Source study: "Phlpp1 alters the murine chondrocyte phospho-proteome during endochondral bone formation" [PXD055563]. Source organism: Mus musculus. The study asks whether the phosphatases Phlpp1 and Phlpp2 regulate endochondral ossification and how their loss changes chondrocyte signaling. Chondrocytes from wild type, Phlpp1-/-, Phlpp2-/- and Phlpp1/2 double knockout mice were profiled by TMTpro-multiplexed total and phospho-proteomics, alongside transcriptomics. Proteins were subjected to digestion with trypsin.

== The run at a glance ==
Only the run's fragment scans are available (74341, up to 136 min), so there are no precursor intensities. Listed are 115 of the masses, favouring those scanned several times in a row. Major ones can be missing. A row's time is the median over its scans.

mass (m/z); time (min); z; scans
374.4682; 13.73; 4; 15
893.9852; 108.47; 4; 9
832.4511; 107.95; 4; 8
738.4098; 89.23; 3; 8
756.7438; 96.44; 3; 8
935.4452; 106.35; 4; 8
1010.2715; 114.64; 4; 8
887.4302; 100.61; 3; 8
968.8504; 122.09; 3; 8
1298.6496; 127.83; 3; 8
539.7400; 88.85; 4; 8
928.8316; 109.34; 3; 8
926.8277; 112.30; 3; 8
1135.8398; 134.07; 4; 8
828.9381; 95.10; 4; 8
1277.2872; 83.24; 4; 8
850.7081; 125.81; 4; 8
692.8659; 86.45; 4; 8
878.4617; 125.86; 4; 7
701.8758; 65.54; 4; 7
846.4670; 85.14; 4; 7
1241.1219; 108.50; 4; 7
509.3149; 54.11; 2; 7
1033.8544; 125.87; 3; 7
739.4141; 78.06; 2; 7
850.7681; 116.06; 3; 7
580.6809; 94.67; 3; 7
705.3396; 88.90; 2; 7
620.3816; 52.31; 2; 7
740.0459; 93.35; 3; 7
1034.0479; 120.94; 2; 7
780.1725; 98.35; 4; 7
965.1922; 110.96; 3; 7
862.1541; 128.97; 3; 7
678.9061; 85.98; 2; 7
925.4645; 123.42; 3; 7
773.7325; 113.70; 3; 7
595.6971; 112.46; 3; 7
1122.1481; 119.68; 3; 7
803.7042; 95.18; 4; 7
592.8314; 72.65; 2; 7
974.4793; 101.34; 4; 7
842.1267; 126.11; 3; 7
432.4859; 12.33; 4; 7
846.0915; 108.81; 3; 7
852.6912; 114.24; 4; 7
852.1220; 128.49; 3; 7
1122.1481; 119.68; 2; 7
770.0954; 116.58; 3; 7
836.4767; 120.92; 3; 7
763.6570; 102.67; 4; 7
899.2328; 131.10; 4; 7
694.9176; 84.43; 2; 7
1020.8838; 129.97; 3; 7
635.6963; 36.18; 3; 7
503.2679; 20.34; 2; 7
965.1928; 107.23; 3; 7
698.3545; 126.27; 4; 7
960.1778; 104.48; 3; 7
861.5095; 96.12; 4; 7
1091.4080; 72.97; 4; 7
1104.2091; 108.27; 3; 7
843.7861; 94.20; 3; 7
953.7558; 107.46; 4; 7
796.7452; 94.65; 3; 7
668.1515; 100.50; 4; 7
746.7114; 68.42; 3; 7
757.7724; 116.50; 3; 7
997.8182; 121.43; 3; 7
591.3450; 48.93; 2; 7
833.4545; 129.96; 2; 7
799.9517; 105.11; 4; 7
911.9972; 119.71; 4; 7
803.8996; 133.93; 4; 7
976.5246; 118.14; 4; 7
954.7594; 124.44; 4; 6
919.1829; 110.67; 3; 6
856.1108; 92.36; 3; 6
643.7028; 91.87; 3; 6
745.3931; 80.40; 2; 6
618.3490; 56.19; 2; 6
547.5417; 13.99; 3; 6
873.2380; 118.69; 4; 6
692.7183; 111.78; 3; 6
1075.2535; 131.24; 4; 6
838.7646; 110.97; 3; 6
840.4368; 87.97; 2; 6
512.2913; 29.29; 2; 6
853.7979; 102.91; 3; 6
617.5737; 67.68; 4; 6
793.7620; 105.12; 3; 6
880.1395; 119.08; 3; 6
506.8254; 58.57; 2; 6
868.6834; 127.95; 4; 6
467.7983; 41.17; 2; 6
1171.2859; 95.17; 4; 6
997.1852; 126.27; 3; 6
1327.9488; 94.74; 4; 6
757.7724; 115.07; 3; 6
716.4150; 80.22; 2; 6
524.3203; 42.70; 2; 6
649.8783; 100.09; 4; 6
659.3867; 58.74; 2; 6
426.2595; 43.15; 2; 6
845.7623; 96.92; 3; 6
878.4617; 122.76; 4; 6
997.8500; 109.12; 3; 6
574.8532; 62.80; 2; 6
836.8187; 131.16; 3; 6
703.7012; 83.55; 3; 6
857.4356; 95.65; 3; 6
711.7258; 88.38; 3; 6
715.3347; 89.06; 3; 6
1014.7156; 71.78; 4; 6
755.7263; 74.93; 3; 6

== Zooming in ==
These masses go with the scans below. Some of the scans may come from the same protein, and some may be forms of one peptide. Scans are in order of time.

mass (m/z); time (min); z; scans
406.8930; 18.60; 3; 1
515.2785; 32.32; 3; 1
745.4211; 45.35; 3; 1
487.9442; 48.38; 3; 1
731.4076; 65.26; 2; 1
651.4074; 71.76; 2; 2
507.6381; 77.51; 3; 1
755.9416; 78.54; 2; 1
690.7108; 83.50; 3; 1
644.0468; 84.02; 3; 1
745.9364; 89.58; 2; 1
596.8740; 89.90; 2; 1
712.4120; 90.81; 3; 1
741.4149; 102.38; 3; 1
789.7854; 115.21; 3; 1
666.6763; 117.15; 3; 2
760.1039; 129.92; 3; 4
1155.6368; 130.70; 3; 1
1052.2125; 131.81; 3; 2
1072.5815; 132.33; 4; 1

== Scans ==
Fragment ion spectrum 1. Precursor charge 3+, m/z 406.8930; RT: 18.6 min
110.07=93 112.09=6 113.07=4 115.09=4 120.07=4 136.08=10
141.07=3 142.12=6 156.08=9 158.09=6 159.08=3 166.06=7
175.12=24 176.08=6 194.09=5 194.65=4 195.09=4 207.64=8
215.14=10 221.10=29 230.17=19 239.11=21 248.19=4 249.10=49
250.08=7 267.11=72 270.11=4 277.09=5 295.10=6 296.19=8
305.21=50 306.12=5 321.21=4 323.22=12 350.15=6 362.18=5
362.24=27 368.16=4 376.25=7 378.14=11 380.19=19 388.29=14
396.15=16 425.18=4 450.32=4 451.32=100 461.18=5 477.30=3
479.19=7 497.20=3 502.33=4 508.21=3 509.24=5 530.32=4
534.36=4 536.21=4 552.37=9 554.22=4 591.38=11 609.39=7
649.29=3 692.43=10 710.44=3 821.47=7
Peak labels: Imm-H (110.07), a2 (215.14), y3-H2O²⁺ (296.19), whole tag (305.21), internal HET-H2O (350.15), b3-H2O (362.18), internal HET (368.16), internal EHE-H2O (378.14), b3 (380.19), internal EHE (396.15), internal HETG (425.18), y1 (451.32), internal EHET (497.20), b4 (509.24), y2-H2O (534.36), y2 (552.37), y3-H2O (591.38), y3 (609.39), b6-H2O (649.29), y4-H2O (692.43), y4 (710.44), y5-H2O (821.47)
Assignment: IEHETGTK(+304.21)
Estimated confidence: secure
Protein: Insulin-like growth factor 2 mRNA-binding protein 2 (Igf2bp2, Q5SF07)

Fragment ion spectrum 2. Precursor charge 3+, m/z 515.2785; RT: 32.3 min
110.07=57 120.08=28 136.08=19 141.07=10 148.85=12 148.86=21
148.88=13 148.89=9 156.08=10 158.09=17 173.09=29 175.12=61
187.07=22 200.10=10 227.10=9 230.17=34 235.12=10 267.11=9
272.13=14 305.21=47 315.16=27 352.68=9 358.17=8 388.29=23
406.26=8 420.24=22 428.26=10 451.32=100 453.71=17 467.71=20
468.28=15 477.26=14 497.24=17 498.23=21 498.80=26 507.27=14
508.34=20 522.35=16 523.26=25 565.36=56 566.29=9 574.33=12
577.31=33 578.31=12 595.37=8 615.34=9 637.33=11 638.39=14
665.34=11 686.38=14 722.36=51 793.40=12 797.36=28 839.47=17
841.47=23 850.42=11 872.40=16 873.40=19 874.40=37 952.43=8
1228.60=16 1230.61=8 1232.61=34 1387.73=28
Peak labels: whole tag (305.21), b1 (420.24), y1 (451.32), b2 (477.26), y2 (508.34), y3 (565.36), b3 (578.31), b4 (665.34), b5 (722.36), b6 (793.40), b7 (850.42)
Assignment: (+304.21)-DGTSGAGEGGK(+304.21)
Estimated confidence: secure
Protein: DnaJ homolog subfamily B member 14 (Dnajb14, Q149L6)

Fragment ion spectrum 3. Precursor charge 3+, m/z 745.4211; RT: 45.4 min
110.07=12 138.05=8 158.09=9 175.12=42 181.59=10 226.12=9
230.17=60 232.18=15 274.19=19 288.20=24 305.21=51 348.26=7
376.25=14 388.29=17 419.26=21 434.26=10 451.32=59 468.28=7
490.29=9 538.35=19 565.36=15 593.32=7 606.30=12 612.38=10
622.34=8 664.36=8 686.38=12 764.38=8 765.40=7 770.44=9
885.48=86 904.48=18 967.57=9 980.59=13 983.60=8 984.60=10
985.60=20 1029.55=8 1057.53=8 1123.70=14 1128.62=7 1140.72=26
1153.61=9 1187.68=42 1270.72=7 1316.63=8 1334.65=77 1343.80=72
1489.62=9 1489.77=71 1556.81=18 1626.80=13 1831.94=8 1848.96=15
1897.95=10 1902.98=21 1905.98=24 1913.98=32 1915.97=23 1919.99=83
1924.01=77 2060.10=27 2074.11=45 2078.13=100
Peak labels: whole tag (305.21), b1 (419.26), y1 (451.32), y2 (565.36), b3 (593.32), b4 (664.36), b5 (765.40), b6-NH3 (904.48), b13 (1556.81)
Assignment: (+304.21)-NSSATRPQGPAGQLNK(+304.21)
Estimated confidence: probable
Protein: Ribosomal RNA processing protein 1 homolog B (Rrp1b, Q91YK2)

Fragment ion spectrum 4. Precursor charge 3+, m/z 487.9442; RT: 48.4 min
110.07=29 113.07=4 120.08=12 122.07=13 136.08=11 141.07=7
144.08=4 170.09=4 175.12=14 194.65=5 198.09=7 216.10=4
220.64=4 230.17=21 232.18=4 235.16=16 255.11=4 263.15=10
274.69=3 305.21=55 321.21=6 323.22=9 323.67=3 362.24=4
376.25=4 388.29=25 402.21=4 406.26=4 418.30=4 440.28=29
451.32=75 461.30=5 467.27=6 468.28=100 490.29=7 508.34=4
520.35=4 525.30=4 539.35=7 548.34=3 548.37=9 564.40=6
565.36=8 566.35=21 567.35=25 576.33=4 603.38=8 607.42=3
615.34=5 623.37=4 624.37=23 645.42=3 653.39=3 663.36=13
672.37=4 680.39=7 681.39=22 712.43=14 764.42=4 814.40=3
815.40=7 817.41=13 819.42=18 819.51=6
Peak labels: Imm-Y (136.08), internal TN-H2O (198.09), internal TN (216.10), whole tag (305.21), a1 (440.28), y1 (451.32), b1 (468.28), a2 (539.35), y2-H2O (548.34), y2 (566.35), b2 (567.35), b3 (624.37), a4 (653.39), y3-NH3 (663.36), y3 (680.39), b4 (681.39), b5-H2O (764.42)
Assignment: (+304.21)-YVGGTNDK(+304.21)
Estimated confidence: secure
Protein: Heme-binding protein 1 (Hebp1, Q9R257)

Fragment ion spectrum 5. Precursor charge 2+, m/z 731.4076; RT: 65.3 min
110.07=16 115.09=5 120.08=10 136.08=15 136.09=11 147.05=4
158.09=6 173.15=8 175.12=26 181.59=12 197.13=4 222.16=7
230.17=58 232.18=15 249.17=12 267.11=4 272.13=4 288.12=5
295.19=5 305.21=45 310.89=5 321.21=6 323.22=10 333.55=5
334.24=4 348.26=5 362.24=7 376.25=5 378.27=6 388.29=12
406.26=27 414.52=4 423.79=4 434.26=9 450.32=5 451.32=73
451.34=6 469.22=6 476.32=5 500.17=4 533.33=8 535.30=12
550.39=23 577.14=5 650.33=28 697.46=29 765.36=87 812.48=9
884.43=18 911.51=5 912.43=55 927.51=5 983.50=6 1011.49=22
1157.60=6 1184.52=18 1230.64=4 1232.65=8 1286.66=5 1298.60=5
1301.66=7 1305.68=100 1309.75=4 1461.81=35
Peak labels: Imm-F (120.08), whole tag (305.21), a1 (378.27), b1 (406.26), y1 (451.32), b2 (535.30), y2 (550.39), b3 (650.33), y3 (697.46), b4 (765.36), y4 (812.48), a5 (884.43), b5 (912.43), y5 (927.51), a6 (983.50), b6 (1011.49), prec (1461.81)
Assignment: (+304.21)-TEDDFVK(+304.21)
Estimated confidence: secure
Protein: Ribosomal RNA processing protein 1 homolog B (Rrp1b, Q91YK2)

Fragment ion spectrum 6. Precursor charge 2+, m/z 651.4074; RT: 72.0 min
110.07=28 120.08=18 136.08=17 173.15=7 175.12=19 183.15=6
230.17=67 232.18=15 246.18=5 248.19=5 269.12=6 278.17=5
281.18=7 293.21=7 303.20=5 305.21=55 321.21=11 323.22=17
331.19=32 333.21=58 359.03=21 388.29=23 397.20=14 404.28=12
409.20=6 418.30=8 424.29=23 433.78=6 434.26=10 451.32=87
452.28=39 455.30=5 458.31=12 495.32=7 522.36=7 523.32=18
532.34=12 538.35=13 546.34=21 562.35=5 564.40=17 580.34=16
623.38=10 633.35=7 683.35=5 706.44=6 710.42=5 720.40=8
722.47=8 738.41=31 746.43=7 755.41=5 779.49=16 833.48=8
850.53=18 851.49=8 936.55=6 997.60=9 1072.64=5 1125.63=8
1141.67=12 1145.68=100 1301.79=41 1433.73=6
Peak labels: Imm-F (120.08), whole tag (305.21), a1 (424.29), y1 (451.32), b1 (452.28), a2 (495.32), b2 (523.32), y2 (564.40), b3 (580.34), a5 (710.42), b5-H2O (720.40), y4 (722.47), b5 (738.41), y5 (779.49), b6-H2O (833.48), y6 (850.53), b6 (851.49)
Assignment: (+304.21)-FAGASIK(+304.21)
Estimated confidence: secure
Protein: Insulin-like growth factor 2 mRNA-binding protein 2 (Igf2bp2, Q5SF07) (or a close relative)

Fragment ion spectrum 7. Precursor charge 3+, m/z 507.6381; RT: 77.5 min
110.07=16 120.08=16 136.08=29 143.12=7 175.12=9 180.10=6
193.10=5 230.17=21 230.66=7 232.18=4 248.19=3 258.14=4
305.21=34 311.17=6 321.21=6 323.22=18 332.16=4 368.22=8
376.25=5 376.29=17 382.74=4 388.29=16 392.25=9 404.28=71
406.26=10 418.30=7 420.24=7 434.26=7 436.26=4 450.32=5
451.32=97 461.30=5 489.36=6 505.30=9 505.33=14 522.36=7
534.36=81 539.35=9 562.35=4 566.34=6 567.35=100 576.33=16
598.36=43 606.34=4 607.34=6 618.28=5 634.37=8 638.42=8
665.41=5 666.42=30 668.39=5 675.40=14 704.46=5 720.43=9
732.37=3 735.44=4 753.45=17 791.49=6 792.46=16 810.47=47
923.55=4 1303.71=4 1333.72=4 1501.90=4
Peak labels: Imm-Y (136.08), internal SGL (258.14), whole tag (305.21), a1 (376.29), b1 (404.28), y1 (451.32), y2-CH4SO (534.36), a2 (539.35), b2 (567.35), y2 (598.36), a3 (638.42), b3 (666.42), y4-CH4SO (704.46), b4-H2O (735.44), b4 (753.45), y5-CH4SO (791.49), b5-H2O (792.46), b5 (810.47), b6 (923.55)
Assignment: (+304.21)-VYVSGLM(+15.99)K(+304.21)
Estimated confidence: secure
Protein: Adipocyte plasma membrane-associated protein (Apmap, Q9D7N9)

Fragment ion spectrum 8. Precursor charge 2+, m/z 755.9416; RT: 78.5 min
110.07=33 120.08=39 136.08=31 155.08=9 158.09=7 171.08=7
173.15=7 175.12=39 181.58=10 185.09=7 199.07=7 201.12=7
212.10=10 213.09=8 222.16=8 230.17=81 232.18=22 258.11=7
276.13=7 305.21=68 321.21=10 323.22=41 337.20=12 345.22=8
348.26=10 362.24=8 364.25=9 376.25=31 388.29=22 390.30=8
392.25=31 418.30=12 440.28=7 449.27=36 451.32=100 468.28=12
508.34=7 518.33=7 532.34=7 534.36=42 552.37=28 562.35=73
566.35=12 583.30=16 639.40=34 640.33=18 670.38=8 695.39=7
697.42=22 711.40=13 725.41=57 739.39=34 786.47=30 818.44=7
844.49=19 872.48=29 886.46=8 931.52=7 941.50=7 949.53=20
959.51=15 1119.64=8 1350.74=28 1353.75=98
Peak labels: Imm-F (120.08), Imm-Y (136.08), whole tag (305.21), a1 (364.25), b1 (392.25), b2 (449.27), y1 (451.32), a3 (534.36), y2 (552.37), b3 (562.35), y3 (639.40), a4 (697.42), b4 (725.41), y4 (786.47), a5 (844.49), b5 (872.48), y5-H2O (931.52), b6-H2O (941.50), y5 (949.53), b6 (959.51), y7 (1119.64)
Assignment: (+304.21)-SGLYFSTK(+304.21)
Estimated confidence: secure
Protein: Growth factor receptor-bound protein 14 (Grb14, Q9JLM9)

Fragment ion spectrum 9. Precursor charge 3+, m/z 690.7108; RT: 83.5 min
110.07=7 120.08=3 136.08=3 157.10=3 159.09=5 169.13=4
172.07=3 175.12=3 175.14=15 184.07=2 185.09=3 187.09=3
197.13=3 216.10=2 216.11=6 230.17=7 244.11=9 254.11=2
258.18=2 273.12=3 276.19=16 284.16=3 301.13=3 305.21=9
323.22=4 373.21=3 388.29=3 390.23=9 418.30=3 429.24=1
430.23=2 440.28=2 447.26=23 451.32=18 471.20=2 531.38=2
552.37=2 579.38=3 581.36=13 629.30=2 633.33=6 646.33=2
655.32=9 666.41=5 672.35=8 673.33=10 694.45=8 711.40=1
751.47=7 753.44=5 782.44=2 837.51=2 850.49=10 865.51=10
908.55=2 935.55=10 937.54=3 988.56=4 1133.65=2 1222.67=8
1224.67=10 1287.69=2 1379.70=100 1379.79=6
Peak labels: Imm-H (110.07), Imm-Y (136.08), whole tag (305.21), b1 (418.30), y1 (451.32), b2 (531.38), y3 (711.40), y4 (782.44), b6 (988.56)
Assignment: (+304.21)-ILLDNDHYAMEK(+304.21)
Estimated confidence: favoured
Protein: Lon protease homolog 2, peroxisomal (Lonp2, Q9DBN5), if the peptide is right
Likely co-fragmented peptide: (+304.21)-YLLGNAPVSPSSQK(+304.21) [z=3] - y2 (579.38), b2 (581.36), y3 (666.41), b3 (694.45), b4 (751.47), y4 (753.44), y5 (850.49), b5 (865.51), y8 (1133.65)

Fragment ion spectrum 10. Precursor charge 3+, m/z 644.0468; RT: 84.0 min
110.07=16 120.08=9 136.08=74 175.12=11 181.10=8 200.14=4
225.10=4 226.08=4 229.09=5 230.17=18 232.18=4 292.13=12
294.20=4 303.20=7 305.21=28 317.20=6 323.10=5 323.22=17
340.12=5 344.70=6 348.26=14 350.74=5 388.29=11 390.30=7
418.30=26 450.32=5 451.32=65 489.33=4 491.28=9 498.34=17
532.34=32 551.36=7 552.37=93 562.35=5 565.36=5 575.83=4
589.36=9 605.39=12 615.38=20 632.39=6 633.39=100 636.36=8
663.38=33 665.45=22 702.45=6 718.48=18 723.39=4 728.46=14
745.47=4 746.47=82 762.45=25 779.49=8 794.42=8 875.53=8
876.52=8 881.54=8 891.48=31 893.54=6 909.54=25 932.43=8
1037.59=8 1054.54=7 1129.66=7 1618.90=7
Peak labels: Imm-Y (136.08), internal NN (229.09), internal YQ (292.13), whole tag (305.21), a1 (390.30), b1 (418.30), y1 (451.32), b2 (532.34), y2 (552.37), a3 (605.39), b3-H2O (615.38), b3 (633.39), y3 (665.45), a4 (718.48), b4-H2O (728.46), b4 (746.47), y4 (779.49), y5-H2O (875.53), y5-NH3 (876.52), a5 (881.54), y5 (893.54), b5 (909.54), b6 (1037.59)
Assignment: (+304.21)-LNTIYQNNLTK(+304.21)
Estimated confidence: secure
Protein: Glutathione reductase, mitochondrial (Gsr, P47791)

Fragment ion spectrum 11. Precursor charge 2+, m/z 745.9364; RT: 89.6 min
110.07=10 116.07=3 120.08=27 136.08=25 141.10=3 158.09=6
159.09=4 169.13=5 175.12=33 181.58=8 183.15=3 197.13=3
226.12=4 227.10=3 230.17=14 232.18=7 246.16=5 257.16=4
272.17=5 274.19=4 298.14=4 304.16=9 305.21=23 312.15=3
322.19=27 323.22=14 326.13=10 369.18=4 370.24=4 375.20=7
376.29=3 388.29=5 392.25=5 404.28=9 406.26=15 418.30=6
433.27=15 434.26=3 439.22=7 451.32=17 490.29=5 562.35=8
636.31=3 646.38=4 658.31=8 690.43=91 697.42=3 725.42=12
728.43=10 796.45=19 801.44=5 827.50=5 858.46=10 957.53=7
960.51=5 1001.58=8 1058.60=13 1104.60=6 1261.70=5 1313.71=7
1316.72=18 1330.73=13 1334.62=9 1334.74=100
Peak labels: Imm-F (120.08), y1-NH3 (158.09), y1 (175.12), y2-NH3 (257.16), y2 (274.19), internal GVF (304.16), whole tag (305.21), internal PVD (312.15), internal GPVD (369.18), y3-NH3 (370.24), b1 (433.27), b2 (490.29), y6 (690.43), b5 (801.44), b6 (858.46), b7 (957.53), y9 (1001.58), y10 (1058.60), b8 (1104.60)
Assignment: (+304.21)-QGPVDGVFLVR
Estimated confidence: secure
Protein: Growth factor receptor-bound protein 14 (Grb14, Q9JLM9)

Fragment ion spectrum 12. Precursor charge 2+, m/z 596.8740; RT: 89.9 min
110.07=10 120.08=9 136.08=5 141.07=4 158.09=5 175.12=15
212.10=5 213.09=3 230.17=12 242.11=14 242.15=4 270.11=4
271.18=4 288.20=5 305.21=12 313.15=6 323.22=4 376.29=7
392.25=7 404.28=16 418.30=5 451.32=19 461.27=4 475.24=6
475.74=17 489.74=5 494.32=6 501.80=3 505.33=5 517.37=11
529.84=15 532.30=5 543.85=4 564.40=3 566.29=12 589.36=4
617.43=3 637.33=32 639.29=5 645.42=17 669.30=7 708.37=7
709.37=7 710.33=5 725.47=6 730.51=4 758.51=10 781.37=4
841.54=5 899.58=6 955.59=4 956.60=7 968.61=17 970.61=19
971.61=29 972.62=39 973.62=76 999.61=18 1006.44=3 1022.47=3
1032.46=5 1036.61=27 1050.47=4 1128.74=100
Peak labels: y1-NH3 (158.09), y1 (175.12), y2-NH3 (271.18), y2 (288.20), whole tag (305.21), a1 (376.29), b1 (404.28), b2 (517.37), a3 (617.43), b3 (645.42), y6-CH4SO (725.47), a4 (730.51), b4 (758.51), b5-CH4SO (841.54)
Assignment: (+304.21)-VLQLM(+15.99)LR
Estimated confidence: probable
Protein: DNA replication licensing factor MCM5 (Mcm5, P49718)

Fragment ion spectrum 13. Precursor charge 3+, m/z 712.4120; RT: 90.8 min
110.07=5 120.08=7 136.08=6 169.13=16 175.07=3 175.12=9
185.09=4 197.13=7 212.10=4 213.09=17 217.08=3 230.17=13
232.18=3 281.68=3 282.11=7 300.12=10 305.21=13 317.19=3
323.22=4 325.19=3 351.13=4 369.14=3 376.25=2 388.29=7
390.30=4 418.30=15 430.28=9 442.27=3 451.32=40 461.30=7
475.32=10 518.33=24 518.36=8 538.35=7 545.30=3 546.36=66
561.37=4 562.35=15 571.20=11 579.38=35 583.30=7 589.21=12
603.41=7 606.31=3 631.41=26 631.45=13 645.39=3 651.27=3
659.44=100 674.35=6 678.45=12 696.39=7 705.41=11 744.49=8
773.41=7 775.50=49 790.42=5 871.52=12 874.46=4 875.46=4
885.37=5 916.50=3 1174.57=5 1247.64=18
Peak labels: internal PV-CO (169.13), internal SS (175.07), internal PD-CO (185.09), internal PV (197.13), internal PD (213.09), y2-NH3²⁺ (281.68), internal PDS-H2O (282.11), internal PDS (300.12), whole tag (305.21), internal PVQ (325.19), a1 (390.30), b1 (418.30), y1 (451.32), b2 (475.32), a3 (518.36), b3 (546.36), y2-H2O (561.37), y2-NH3 (562.35), y2 (579.38), internal PDSSSD (589.21), a4 (631.45), b4 (659.44), y3 (678.45), y4 (775.50), b6 (871.52), b10 (1247.64)
Assignment: (+304.21)-LGALPDSSSDLPVQK(+304.21)
Estimated confidence: secure
Protein: Ribosomal RNA processing protein 1 homolog B (Rrp1b, Q91YK2)

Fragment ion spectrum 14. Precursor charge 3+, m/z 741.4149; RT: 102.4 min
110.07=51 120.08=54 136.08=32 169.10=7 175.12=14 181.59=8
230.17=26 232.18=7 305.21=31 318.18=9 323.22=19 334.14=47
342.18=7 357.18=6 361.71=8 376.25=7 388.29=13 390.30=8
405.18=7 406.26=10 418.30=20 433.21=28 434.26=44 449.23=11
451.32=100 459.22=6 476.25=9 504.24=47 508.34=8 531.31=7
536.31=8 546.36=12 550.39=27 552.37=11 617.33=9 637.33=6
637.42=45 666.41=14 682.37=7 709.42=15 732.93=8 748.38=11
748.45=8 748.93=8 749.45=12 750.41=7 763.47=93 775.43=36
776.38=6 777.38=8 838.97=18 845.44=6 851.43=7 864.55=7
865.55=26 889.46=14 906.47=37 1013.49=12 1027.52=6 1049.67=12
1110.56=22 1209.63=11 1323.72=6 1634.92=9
Peak labels: Imm-H (110.07), Imm-F (120.08), whole tag (305.21), internal PPF (342.18), a1 (406.26), b1 (434.26), y1 (451.32), b2 (531.31), y2 (552.37), y3 (666.41), y4 (763.47), b4 (775.43), b5 (906.47), b7 (1110.56), b8 (1209.63)
Assignment: (+304.21)-EPPFMFGVLHPNTK(+304.21)
Estimated confidence: secure
Protein: Adipocyte plasma membrane-associated protein (Apmap, Q9D7N9)

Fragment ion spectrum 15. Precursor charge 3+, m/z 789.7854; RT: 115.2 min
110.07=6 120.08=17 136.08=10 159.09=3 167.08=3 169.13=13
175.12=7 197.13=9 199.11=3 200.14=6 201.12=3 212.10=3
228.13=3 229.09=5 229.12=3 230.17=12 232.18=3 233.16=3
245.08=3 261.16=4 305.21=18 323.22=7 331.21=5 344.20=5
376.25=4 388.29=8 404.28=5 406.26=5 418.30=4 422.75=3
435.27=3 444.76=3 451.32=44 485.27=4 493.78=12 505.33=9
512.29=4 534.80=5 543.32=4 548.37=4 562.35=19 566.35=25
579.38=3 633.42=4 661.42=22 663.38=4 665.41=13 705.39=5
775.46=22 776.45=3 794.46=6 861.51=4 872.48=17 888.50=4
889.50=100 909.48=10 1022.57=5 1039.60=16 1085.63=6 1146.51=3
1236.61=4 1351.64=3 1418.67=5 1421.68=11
Peak labels: Imm-F (120.08), internal PV-CO (169.13), internal PV (197.13), internal LD-CO (201.12), internal NP (212.10), internal NN (229.09), internal LD (229.12), internal FL-CO (233.16), internal DE (245.08), internal FL (261.16), whole tag (305.21), internal PVF (344.20), b1 (406.26), y1 (451.32), b2 (505.33), b3 (562.35), y2 (566.35), a4 (633.42), b4 (661.42), y3 (665.41), b5 (775.46), y4-H2O (776.45), y4 (794.46), a6 (861.51), b6-NH3 (872.48), b6 (889.50), y5 (909.48), y6 (1022.57), b8 (1085.63)
Assignment: (+304.21)-TVGVNNPVFLLDEVDK(+304.21)
Estimated confidence: secure
Protein: Lon protease homolog 2, peroxisomal (Lonp2, Q9DBN5)

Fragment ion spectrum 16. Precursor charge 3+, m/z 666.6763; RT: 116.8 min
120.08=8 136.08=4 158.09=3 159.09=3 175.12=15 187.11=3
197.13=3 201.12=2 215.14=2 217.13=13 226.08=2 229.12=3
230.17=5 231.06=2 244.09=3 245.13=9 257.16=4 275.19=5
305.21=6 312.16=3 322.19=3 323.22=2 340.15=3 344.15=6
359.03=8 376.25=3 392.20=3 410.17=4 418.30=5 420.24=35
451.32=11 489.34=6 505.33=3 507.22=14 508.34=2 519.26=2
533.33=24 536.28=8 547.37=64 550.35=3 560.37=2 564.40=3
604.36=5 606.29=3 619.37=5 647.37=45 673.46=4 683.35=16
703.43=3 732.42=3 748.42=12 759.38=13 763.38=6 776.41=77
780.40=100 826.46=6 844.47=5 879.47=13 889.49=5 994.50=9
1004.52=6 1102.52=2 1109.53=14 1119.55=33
Peak labels: Imm-F (120.08), y1-NH3 (158.09), y1 (175.12), internal VP (197.13), internal LD-CO (201.12), internal PF-CO (217.13), internal NE-H2O (226.08), internal LD (229.12), internal DD (231.06), internal NE (244.09), internal PF (245.13), y2-NH3 (257.16), whole tag (305.21), internal DVP (312.16), internal LDD (344.15), internal PFF (392.20), internal FFD (410.17), b1 (420.24), a2 (505.33), internal PFFD (507.22), y4-NH3 (519.26), b2 (533.33), y4 (536.28), internal PFFDV (606.29), a3 (619.37), b3 (647.37), y5 (683.35), a4 (748.42), b4-NH3 (759.38), y6-NH3 (763.38), b4 (776.41), y6 (780.40), y7 (879.47), b5 (889.49), y8 (994.50), b6 (1004.52), b7-NH3 (1102.52), y9 (1109.53), b7 (1119.55)
Assignment: (+304.21)-DLNELDDVPFFDVR
Estimated confidence: secure
Protein: F-box/WD repeat-containing protein 8 (Fbxw8, Q8BIA4)

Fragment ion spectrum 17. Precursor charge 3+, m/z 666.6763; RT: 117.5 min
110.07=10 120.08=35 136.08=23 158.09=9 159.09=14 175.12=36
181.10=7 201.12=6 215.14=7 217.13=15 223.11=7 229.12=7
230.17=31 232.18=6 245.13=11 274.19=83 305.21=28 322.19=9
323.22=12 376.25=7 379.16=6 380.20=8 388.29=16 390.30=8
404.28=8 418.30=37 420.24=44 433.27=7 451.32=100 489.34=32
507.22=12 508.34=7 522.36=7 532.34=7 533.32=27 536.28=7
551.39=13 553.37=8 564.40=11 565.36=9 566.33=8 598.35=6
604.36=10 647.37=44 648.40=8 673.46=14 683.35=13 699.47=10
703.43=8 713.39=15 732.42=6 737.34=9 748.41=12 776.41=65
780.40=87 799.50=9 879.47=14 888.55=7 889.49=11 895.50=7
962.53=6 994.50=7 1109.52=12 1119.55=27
Same precursor as scan 16. The peaks in common include scan 16's b7, y1, y4, y5, y6, y7, y8 and y9.
Peak labels: Imm-F (120.08), y1-NH3 (158.09), y1 (175.12), internal LD-CO (201.12), internal PF-CO (217.13), internal LD (229.12), internal PF (245.13), y2 (274.19), whole tag (305.21), b1 (420.24), internal PFFD (507.22), b2 (533.32), y4 (536.28), b3 (647.37), y5 (683.35), a4 (748.41), b4 (776.41), y6 (780.40), y7 (879.47), b5 (889.49), y8 (994.50), y9 (1109.52), b7 (1119.55)
Assignment: (+304.21)-DLNELDDVPFFDVR
Estimated confidence: secure
Protein: F-box/WD repeat-containing protein 8 (Fbxw8, Q8BIA4)

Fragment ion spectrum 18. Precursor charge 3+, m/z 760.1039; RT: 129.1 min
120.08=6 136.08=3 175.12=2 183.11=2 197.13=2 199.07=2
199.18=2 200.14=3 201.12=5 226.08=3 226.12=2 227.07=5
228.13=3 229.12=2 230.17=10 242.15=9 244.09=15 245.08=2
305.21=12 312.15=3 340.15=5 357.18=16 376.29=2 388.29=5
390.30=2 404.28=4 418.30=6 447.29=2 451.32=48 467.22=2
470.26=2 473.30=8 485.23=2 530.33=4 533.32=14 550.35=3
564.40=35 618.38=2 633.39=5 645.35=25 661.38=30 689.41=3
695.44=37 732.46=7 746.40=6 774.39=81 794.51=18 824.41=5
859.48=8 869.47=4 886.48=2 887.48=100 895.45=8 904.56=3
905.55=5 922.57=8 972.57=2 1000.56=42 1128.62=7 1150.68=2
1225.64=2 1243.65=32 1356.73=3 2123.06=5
Peak labels: internal QV-CO (200.14), internal DI-CO (201.12), internal DE-H2O (227.07), internal QV (228.13), internal DI (229.12), internal LQ (242.15), internal QD (244.09), internal DE (245.08), whole tag (305.21), internal LQD (357.18), y1 (451.32), internal LLQD (470.26), b2 (473.30), internal QDIQ (485.23), b3 (530.33), y2 (564.40), b4 (645.35), y3 (695.44), a5 (746.40), b5 (774.39), y4 (794.51), a6 (859.48), b6-H2O (869.47), b6 (887.48), y5-NH3 (905.55), y5 (922.57), a7 (972.57), b7 (1000.56), b8 (1128.62), y7 (1150.68), b9-H2O (1225.64), b9 (1243.65), b10 (1356.73)
Assignment: (+304.21)-PAGDELLQDIQVMLK(+304.21)
Estimated confidence: secure
Protein: DNA replication licensing factor MCM5 (Mcm5, P49718)

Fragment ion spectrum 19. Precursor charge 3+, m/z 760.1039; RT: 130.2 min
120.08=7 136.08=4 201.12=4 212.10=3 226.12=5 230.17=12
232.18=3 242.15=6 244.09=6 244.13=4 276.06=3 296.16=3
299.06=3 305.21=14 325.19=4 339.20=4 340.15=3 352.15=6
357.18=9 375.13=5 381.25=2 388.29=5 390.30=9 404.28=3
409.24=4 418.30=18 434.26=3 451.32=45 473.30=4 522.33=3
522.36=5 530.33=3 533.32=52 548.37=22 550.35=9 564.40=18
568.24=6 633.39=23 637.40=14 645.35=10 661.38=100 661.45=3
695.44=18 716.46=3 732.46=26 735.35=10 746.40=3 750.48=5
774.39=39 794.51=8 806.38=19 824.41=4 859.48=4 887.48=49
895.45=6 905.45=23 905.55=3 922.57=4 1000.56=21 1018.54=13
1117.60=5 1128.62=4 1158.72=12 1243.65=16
The same precursor as scan 18. The peaks in common include scan 18's b7, b8, b9, y1, y2, y3, y4 and y5.
Peak labels: internal AGD (244.09), whole tag (305.21), internal LQD (357.18), y1 (451.32), b2 (473.30), b3 (530.33), y2 (564.40), b4 (645.35), y3 (695.44), a5 (746.40), b5 (774.39), y4 (794.51), a6 (859.48), b6 (887.48), y5-NH3 (905.55), y5 (922.57), b7 (1000.56), b8 (1128.62), b9 (1243.65)
Assignment: (+304.21)-PAGDELLQDIQVMLK(+304.21)
Estimated confidence: secure
Protein: DNA replication licensing factor MCM5 (Mcm5, P49718)

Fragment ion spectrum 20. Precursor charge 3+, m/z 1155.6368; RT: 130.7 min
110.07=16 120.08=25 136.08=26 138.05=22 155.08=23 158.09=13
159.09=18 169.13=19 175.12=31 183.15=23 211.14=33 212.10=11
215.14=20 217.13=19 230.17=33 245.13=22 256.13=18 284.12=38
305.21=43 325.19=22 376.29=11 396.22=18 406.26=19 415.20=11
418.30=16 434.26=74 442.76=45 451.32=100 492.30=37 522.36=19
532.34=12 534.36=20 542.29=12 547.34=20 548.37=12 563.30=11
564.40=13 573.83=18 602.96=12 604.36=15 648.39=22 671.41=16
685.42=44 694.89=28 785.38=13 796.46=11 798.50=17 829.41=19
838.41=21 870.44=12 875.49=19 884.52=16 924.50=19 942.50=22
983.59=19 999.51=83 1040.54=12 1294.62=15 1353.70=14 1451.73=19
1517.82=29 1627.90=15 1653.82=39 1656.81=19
Peak labels: Imm-H (110.07), Imm-Y (136.08), whole tag (305.21), b1 (406.26), b5²⁺ (442.76), y1 (451.32), b6²⁺ (492.30), y2 (564.40), b7²⁺ (573.83), b9²⁺ (694.89), b5 (884.52), b6 (983.59), b10 (1517.82)
Assignment: (+304.21)-THLIDVYLEELTTVGGAELLADQN(+0.98)LK(+304.21)
Estimated confidence: uncertain
Close rivals: (+304.21)-THLIDVYLEELTTVGGAELLADQ(+0.98)NLK(+304.21) (outside chance)
Protein: Ribosomal RNA processing protein 1 homolog B (Rrp1b, Q91YK2), if the peptide is right

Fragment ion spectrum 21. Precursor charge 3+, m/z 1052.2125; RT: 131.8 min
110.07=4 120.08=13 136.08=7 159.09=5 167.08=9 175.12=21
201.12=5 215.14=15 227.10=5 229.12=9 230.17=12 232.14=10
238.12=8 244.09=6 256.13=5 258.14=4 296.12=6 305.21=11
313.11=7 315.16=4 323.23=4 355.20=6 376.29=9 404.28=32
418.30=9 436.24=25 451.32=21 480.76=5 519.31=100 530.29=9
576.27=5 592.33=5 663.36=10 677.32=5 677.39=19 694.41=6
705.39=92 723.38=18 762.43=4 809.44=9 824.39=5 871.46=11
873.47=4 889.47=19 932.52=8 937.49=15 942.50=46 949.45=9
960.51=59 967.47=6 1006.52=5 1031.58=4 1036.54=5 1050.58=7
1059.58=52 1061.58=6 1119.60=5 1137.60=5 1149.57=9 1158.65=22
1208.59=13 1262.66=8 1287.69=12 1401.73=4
Peak labels: Imm-F (120.08), y1 (175.12), y2 (232.14), whole tag (305.21), b1 (418.30), y6 (576.27), y7 (677.32), b3 (694.41), b4 (809.44), y8 (824.39), b5 (937.49), y10 (1036.54), b6 (1050.58), b7-H2O (1119.60), b7 (1137.60), y12 (1208.59)
Assignment: (+304.21)-LFEN(+0.98)QLSGPESIVNIGDVLFTGTADGR
Estimated confidence: probable
Protein: Adipocyte plasma membrane-associated protein (Apmap, Q9D7N9)

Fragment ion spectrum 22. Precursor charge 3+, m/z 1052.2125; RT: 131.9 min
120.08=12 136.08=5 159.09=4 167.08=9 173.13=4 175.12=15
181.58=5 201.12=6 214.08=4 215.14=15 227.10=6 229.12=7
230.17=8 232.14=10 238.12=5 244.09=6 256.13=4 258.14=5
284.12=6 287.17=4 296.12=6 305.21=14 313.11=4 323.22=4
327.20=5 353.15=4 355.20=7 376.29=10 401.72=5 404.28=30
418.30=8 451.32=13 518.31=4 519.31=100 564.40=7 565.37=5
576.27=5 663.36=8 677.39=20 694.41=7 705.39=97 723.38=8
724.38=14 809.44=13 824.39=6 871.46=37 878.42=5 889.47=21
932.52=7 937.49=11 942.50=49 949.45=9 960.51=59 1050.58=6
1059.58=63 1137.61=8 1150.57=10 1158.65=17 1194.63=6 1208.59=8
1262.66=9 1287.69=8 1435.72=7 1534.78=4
Same precursor as scan 21 and at about the same time. The peaks in common include that scan's b5, b6, b7, y1, y2, y6, y8 and y12.
Peak labels: Imm-F (120.08), y1 (175.12), y2 (232.14), whole tag (305.21), b1 (418.30), b2 (565.37), y6 (576.27), b3 (694.41), b4 (809.44), y8 (824.39), b5 (937.49), b6 (1050.58), b7 (1137.61), b8 (1194.63), y12 (1208.59), y14 (1435.72), y15 (1534.78)
Assignment: (+304.21)-LFEN(+0.98)QLSGPESIVNIGDVLFTGTADGR
Estimated confidence: probable
Protein: Adipocyte plasma membrane-associated protein (Apmap, Q9D7N9)

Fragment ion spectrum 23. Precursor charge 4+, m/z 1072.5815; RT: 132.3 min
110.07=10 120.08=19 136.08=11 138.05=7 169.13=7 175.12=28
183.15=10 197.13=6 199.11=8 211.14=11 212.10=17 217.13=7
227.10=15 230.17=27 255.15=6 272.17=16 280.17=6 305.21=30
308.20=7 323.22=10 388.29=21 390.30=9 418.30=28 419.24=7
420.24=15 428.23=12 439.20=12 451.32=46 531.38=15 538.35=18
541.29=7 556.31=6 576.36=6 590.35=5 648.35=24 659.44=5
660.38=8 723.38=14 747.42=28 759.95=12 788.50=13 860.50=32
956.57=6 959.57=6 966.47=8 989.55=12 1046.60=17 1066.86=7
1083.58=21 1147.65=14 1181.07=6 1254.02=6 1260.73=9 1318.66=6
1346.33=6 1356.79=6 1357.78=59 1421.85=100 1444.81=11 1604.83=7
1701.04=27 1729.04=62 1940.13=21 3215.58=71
Peak labels: Imm-F (120.08), y1 (175.12), internal PI-CO (183.15), internal PE-CO (199.11), internal PI (211.14), internal PN (212.10), internal PE (227.10), y2-NH3 (255.15), y2 (272.17), whole tag (305.21), internal PPI (308.20), y3 (419.24), b1 (420.24), b3 (648.35), y6 (660.38), b4 (747.42), b8²⁺ (759.95), b5 (860.50), y9 (959.57), b6 (989.55), y10 (1046.60), y11 (1147.65), y12 (1260.73), y13 (1357.78), b7 (1421.85), y14 (1444.81), y15 (1604.83), a10 (1701.04), b10 (1729.04), b12 (1940.13)
Assignment: (+304.21)-DLDVLEK(+304.21)PPIPNPFPELC(+57.02)C(+57.02)SPLTSVLSAGLFPR
Estimated confidence: secure
Protein: Growth factor receptor-bound protein 14 (Grb14, Q9JLM9)

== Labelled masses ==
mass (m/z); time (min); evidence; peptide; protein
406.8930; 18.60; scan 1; IEHETGTK(+304.21); Igf2bp2
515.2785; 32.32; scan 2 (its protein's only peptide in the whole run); (+304.21)-DGTSGAGEGGK(+304.21); Dnajb14 (rests on one peptide)
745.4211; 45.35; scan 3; (+304.21)-NSSATRPQGPAGQLNK(+304.21); Rrp1b
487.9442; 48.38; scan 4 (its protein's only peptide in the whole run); (+304.21)-YVGGTNDK(+304.21); Hebp1 (rests on one peptide)
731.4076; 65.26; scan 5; (+304.21)-TEDDFVK(+304.21); Rrp1b
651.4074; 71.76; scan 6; (+304.21)-FAGASIK(+304.21); Igf2bp2 (or a close relative)
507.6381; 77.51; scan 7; (+304.21)-VYVSGLM(+15.99)K(+304.21); Apmap
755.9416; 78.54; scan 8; (+304.21)-SGLYFSTK(+304.21); Grb14
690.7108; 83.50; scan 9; (+304.21)-ILLDNDHYAMEK(+304.21) (uncertain); Lonp2, if the peptide is right
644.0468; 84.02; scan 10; (+304.21)-LNTIYQNNLTK(+304.21); Gsr
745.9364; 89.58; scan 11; (+304.21)-QGPVDGVFLVR; Grb14
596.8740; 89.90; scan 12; (+304.21)-VLQLM(+15.99)LR; Mcm5
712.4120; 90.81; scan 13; (+304.21)-LGALPDSSSDLPVQK(+304.21); Rrp1b
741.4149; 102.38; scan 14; (+304.21)-EPPFMFGVLHPNTK(+304.21); Apmap
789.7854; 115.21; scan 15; (+304.21)-TVGVNNPVFLLDEVDK(+304.21); Lonp2
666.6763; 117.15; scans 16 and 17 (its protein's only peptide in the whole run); (+304.21)-DLNELDDVPFFDVR; Fbxw8 (rests on one peptide)
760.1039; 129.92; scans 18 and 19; (+304.21)-PAGDELLQDIQVMLK(+304.21); Mcm5
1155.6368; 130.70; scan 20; (+304.21)-THLIDVYLEELTTVGGAELLADQN(+0.98)LK(+304.21) (uncertain); Rrp1b, if the peptide is right
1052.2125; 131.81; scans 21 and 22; (+304.21)-LFEN(+0.98)QLSGPESIVNIGDVLFTGTADGR; Apmap
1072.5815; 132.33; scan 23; (+304.21)-DLDVLEK(+304.21)PPIPNPFPELC(+57.02)C(+57.02)SPLTSVLSAGLFPR; Grb14

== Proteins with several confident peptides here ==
- Scans 1 and 6: 2 peptides of Insulin-like growth factor 2 mRNA-binding protein 2 (Igf2bp2, Q5SF07). These scans cover residues 293-300 and 449-455 of its 592 residues. 1 of the peptides could also come from a close relative.
- Scans 3, 5 and 13: 3 peptides of Ribosomal RNA processing protein 1 homolog B (Rrp1b, Q91YK2). These scans cover residues 508-522, 604-610 and 627-642 of its 724 residues. Scan 20 may belong here too.
- Scans 7, 14, 21 and 22: 3 peptides of Adipocyte plasma membrane-associated protein (Apmap, Q9D7N9). These scans cover residues 73-86, 93-119 and 283-290 of its 415 residues.
- Scans 8, 11 and 23: 3 peptides of Growth factor receptor-bound protein 14 (Grb14, Q9JLM9). These scans cover residues 67-99, 259-266 and 454-464 of its 538 residues.
- Scans 12, 18 and 19: 2 peptides of DNA replication licensing factor MCM5 (Mcm5, P49718). These scans cover residues 115-129 and 711-717 of its 734 residues.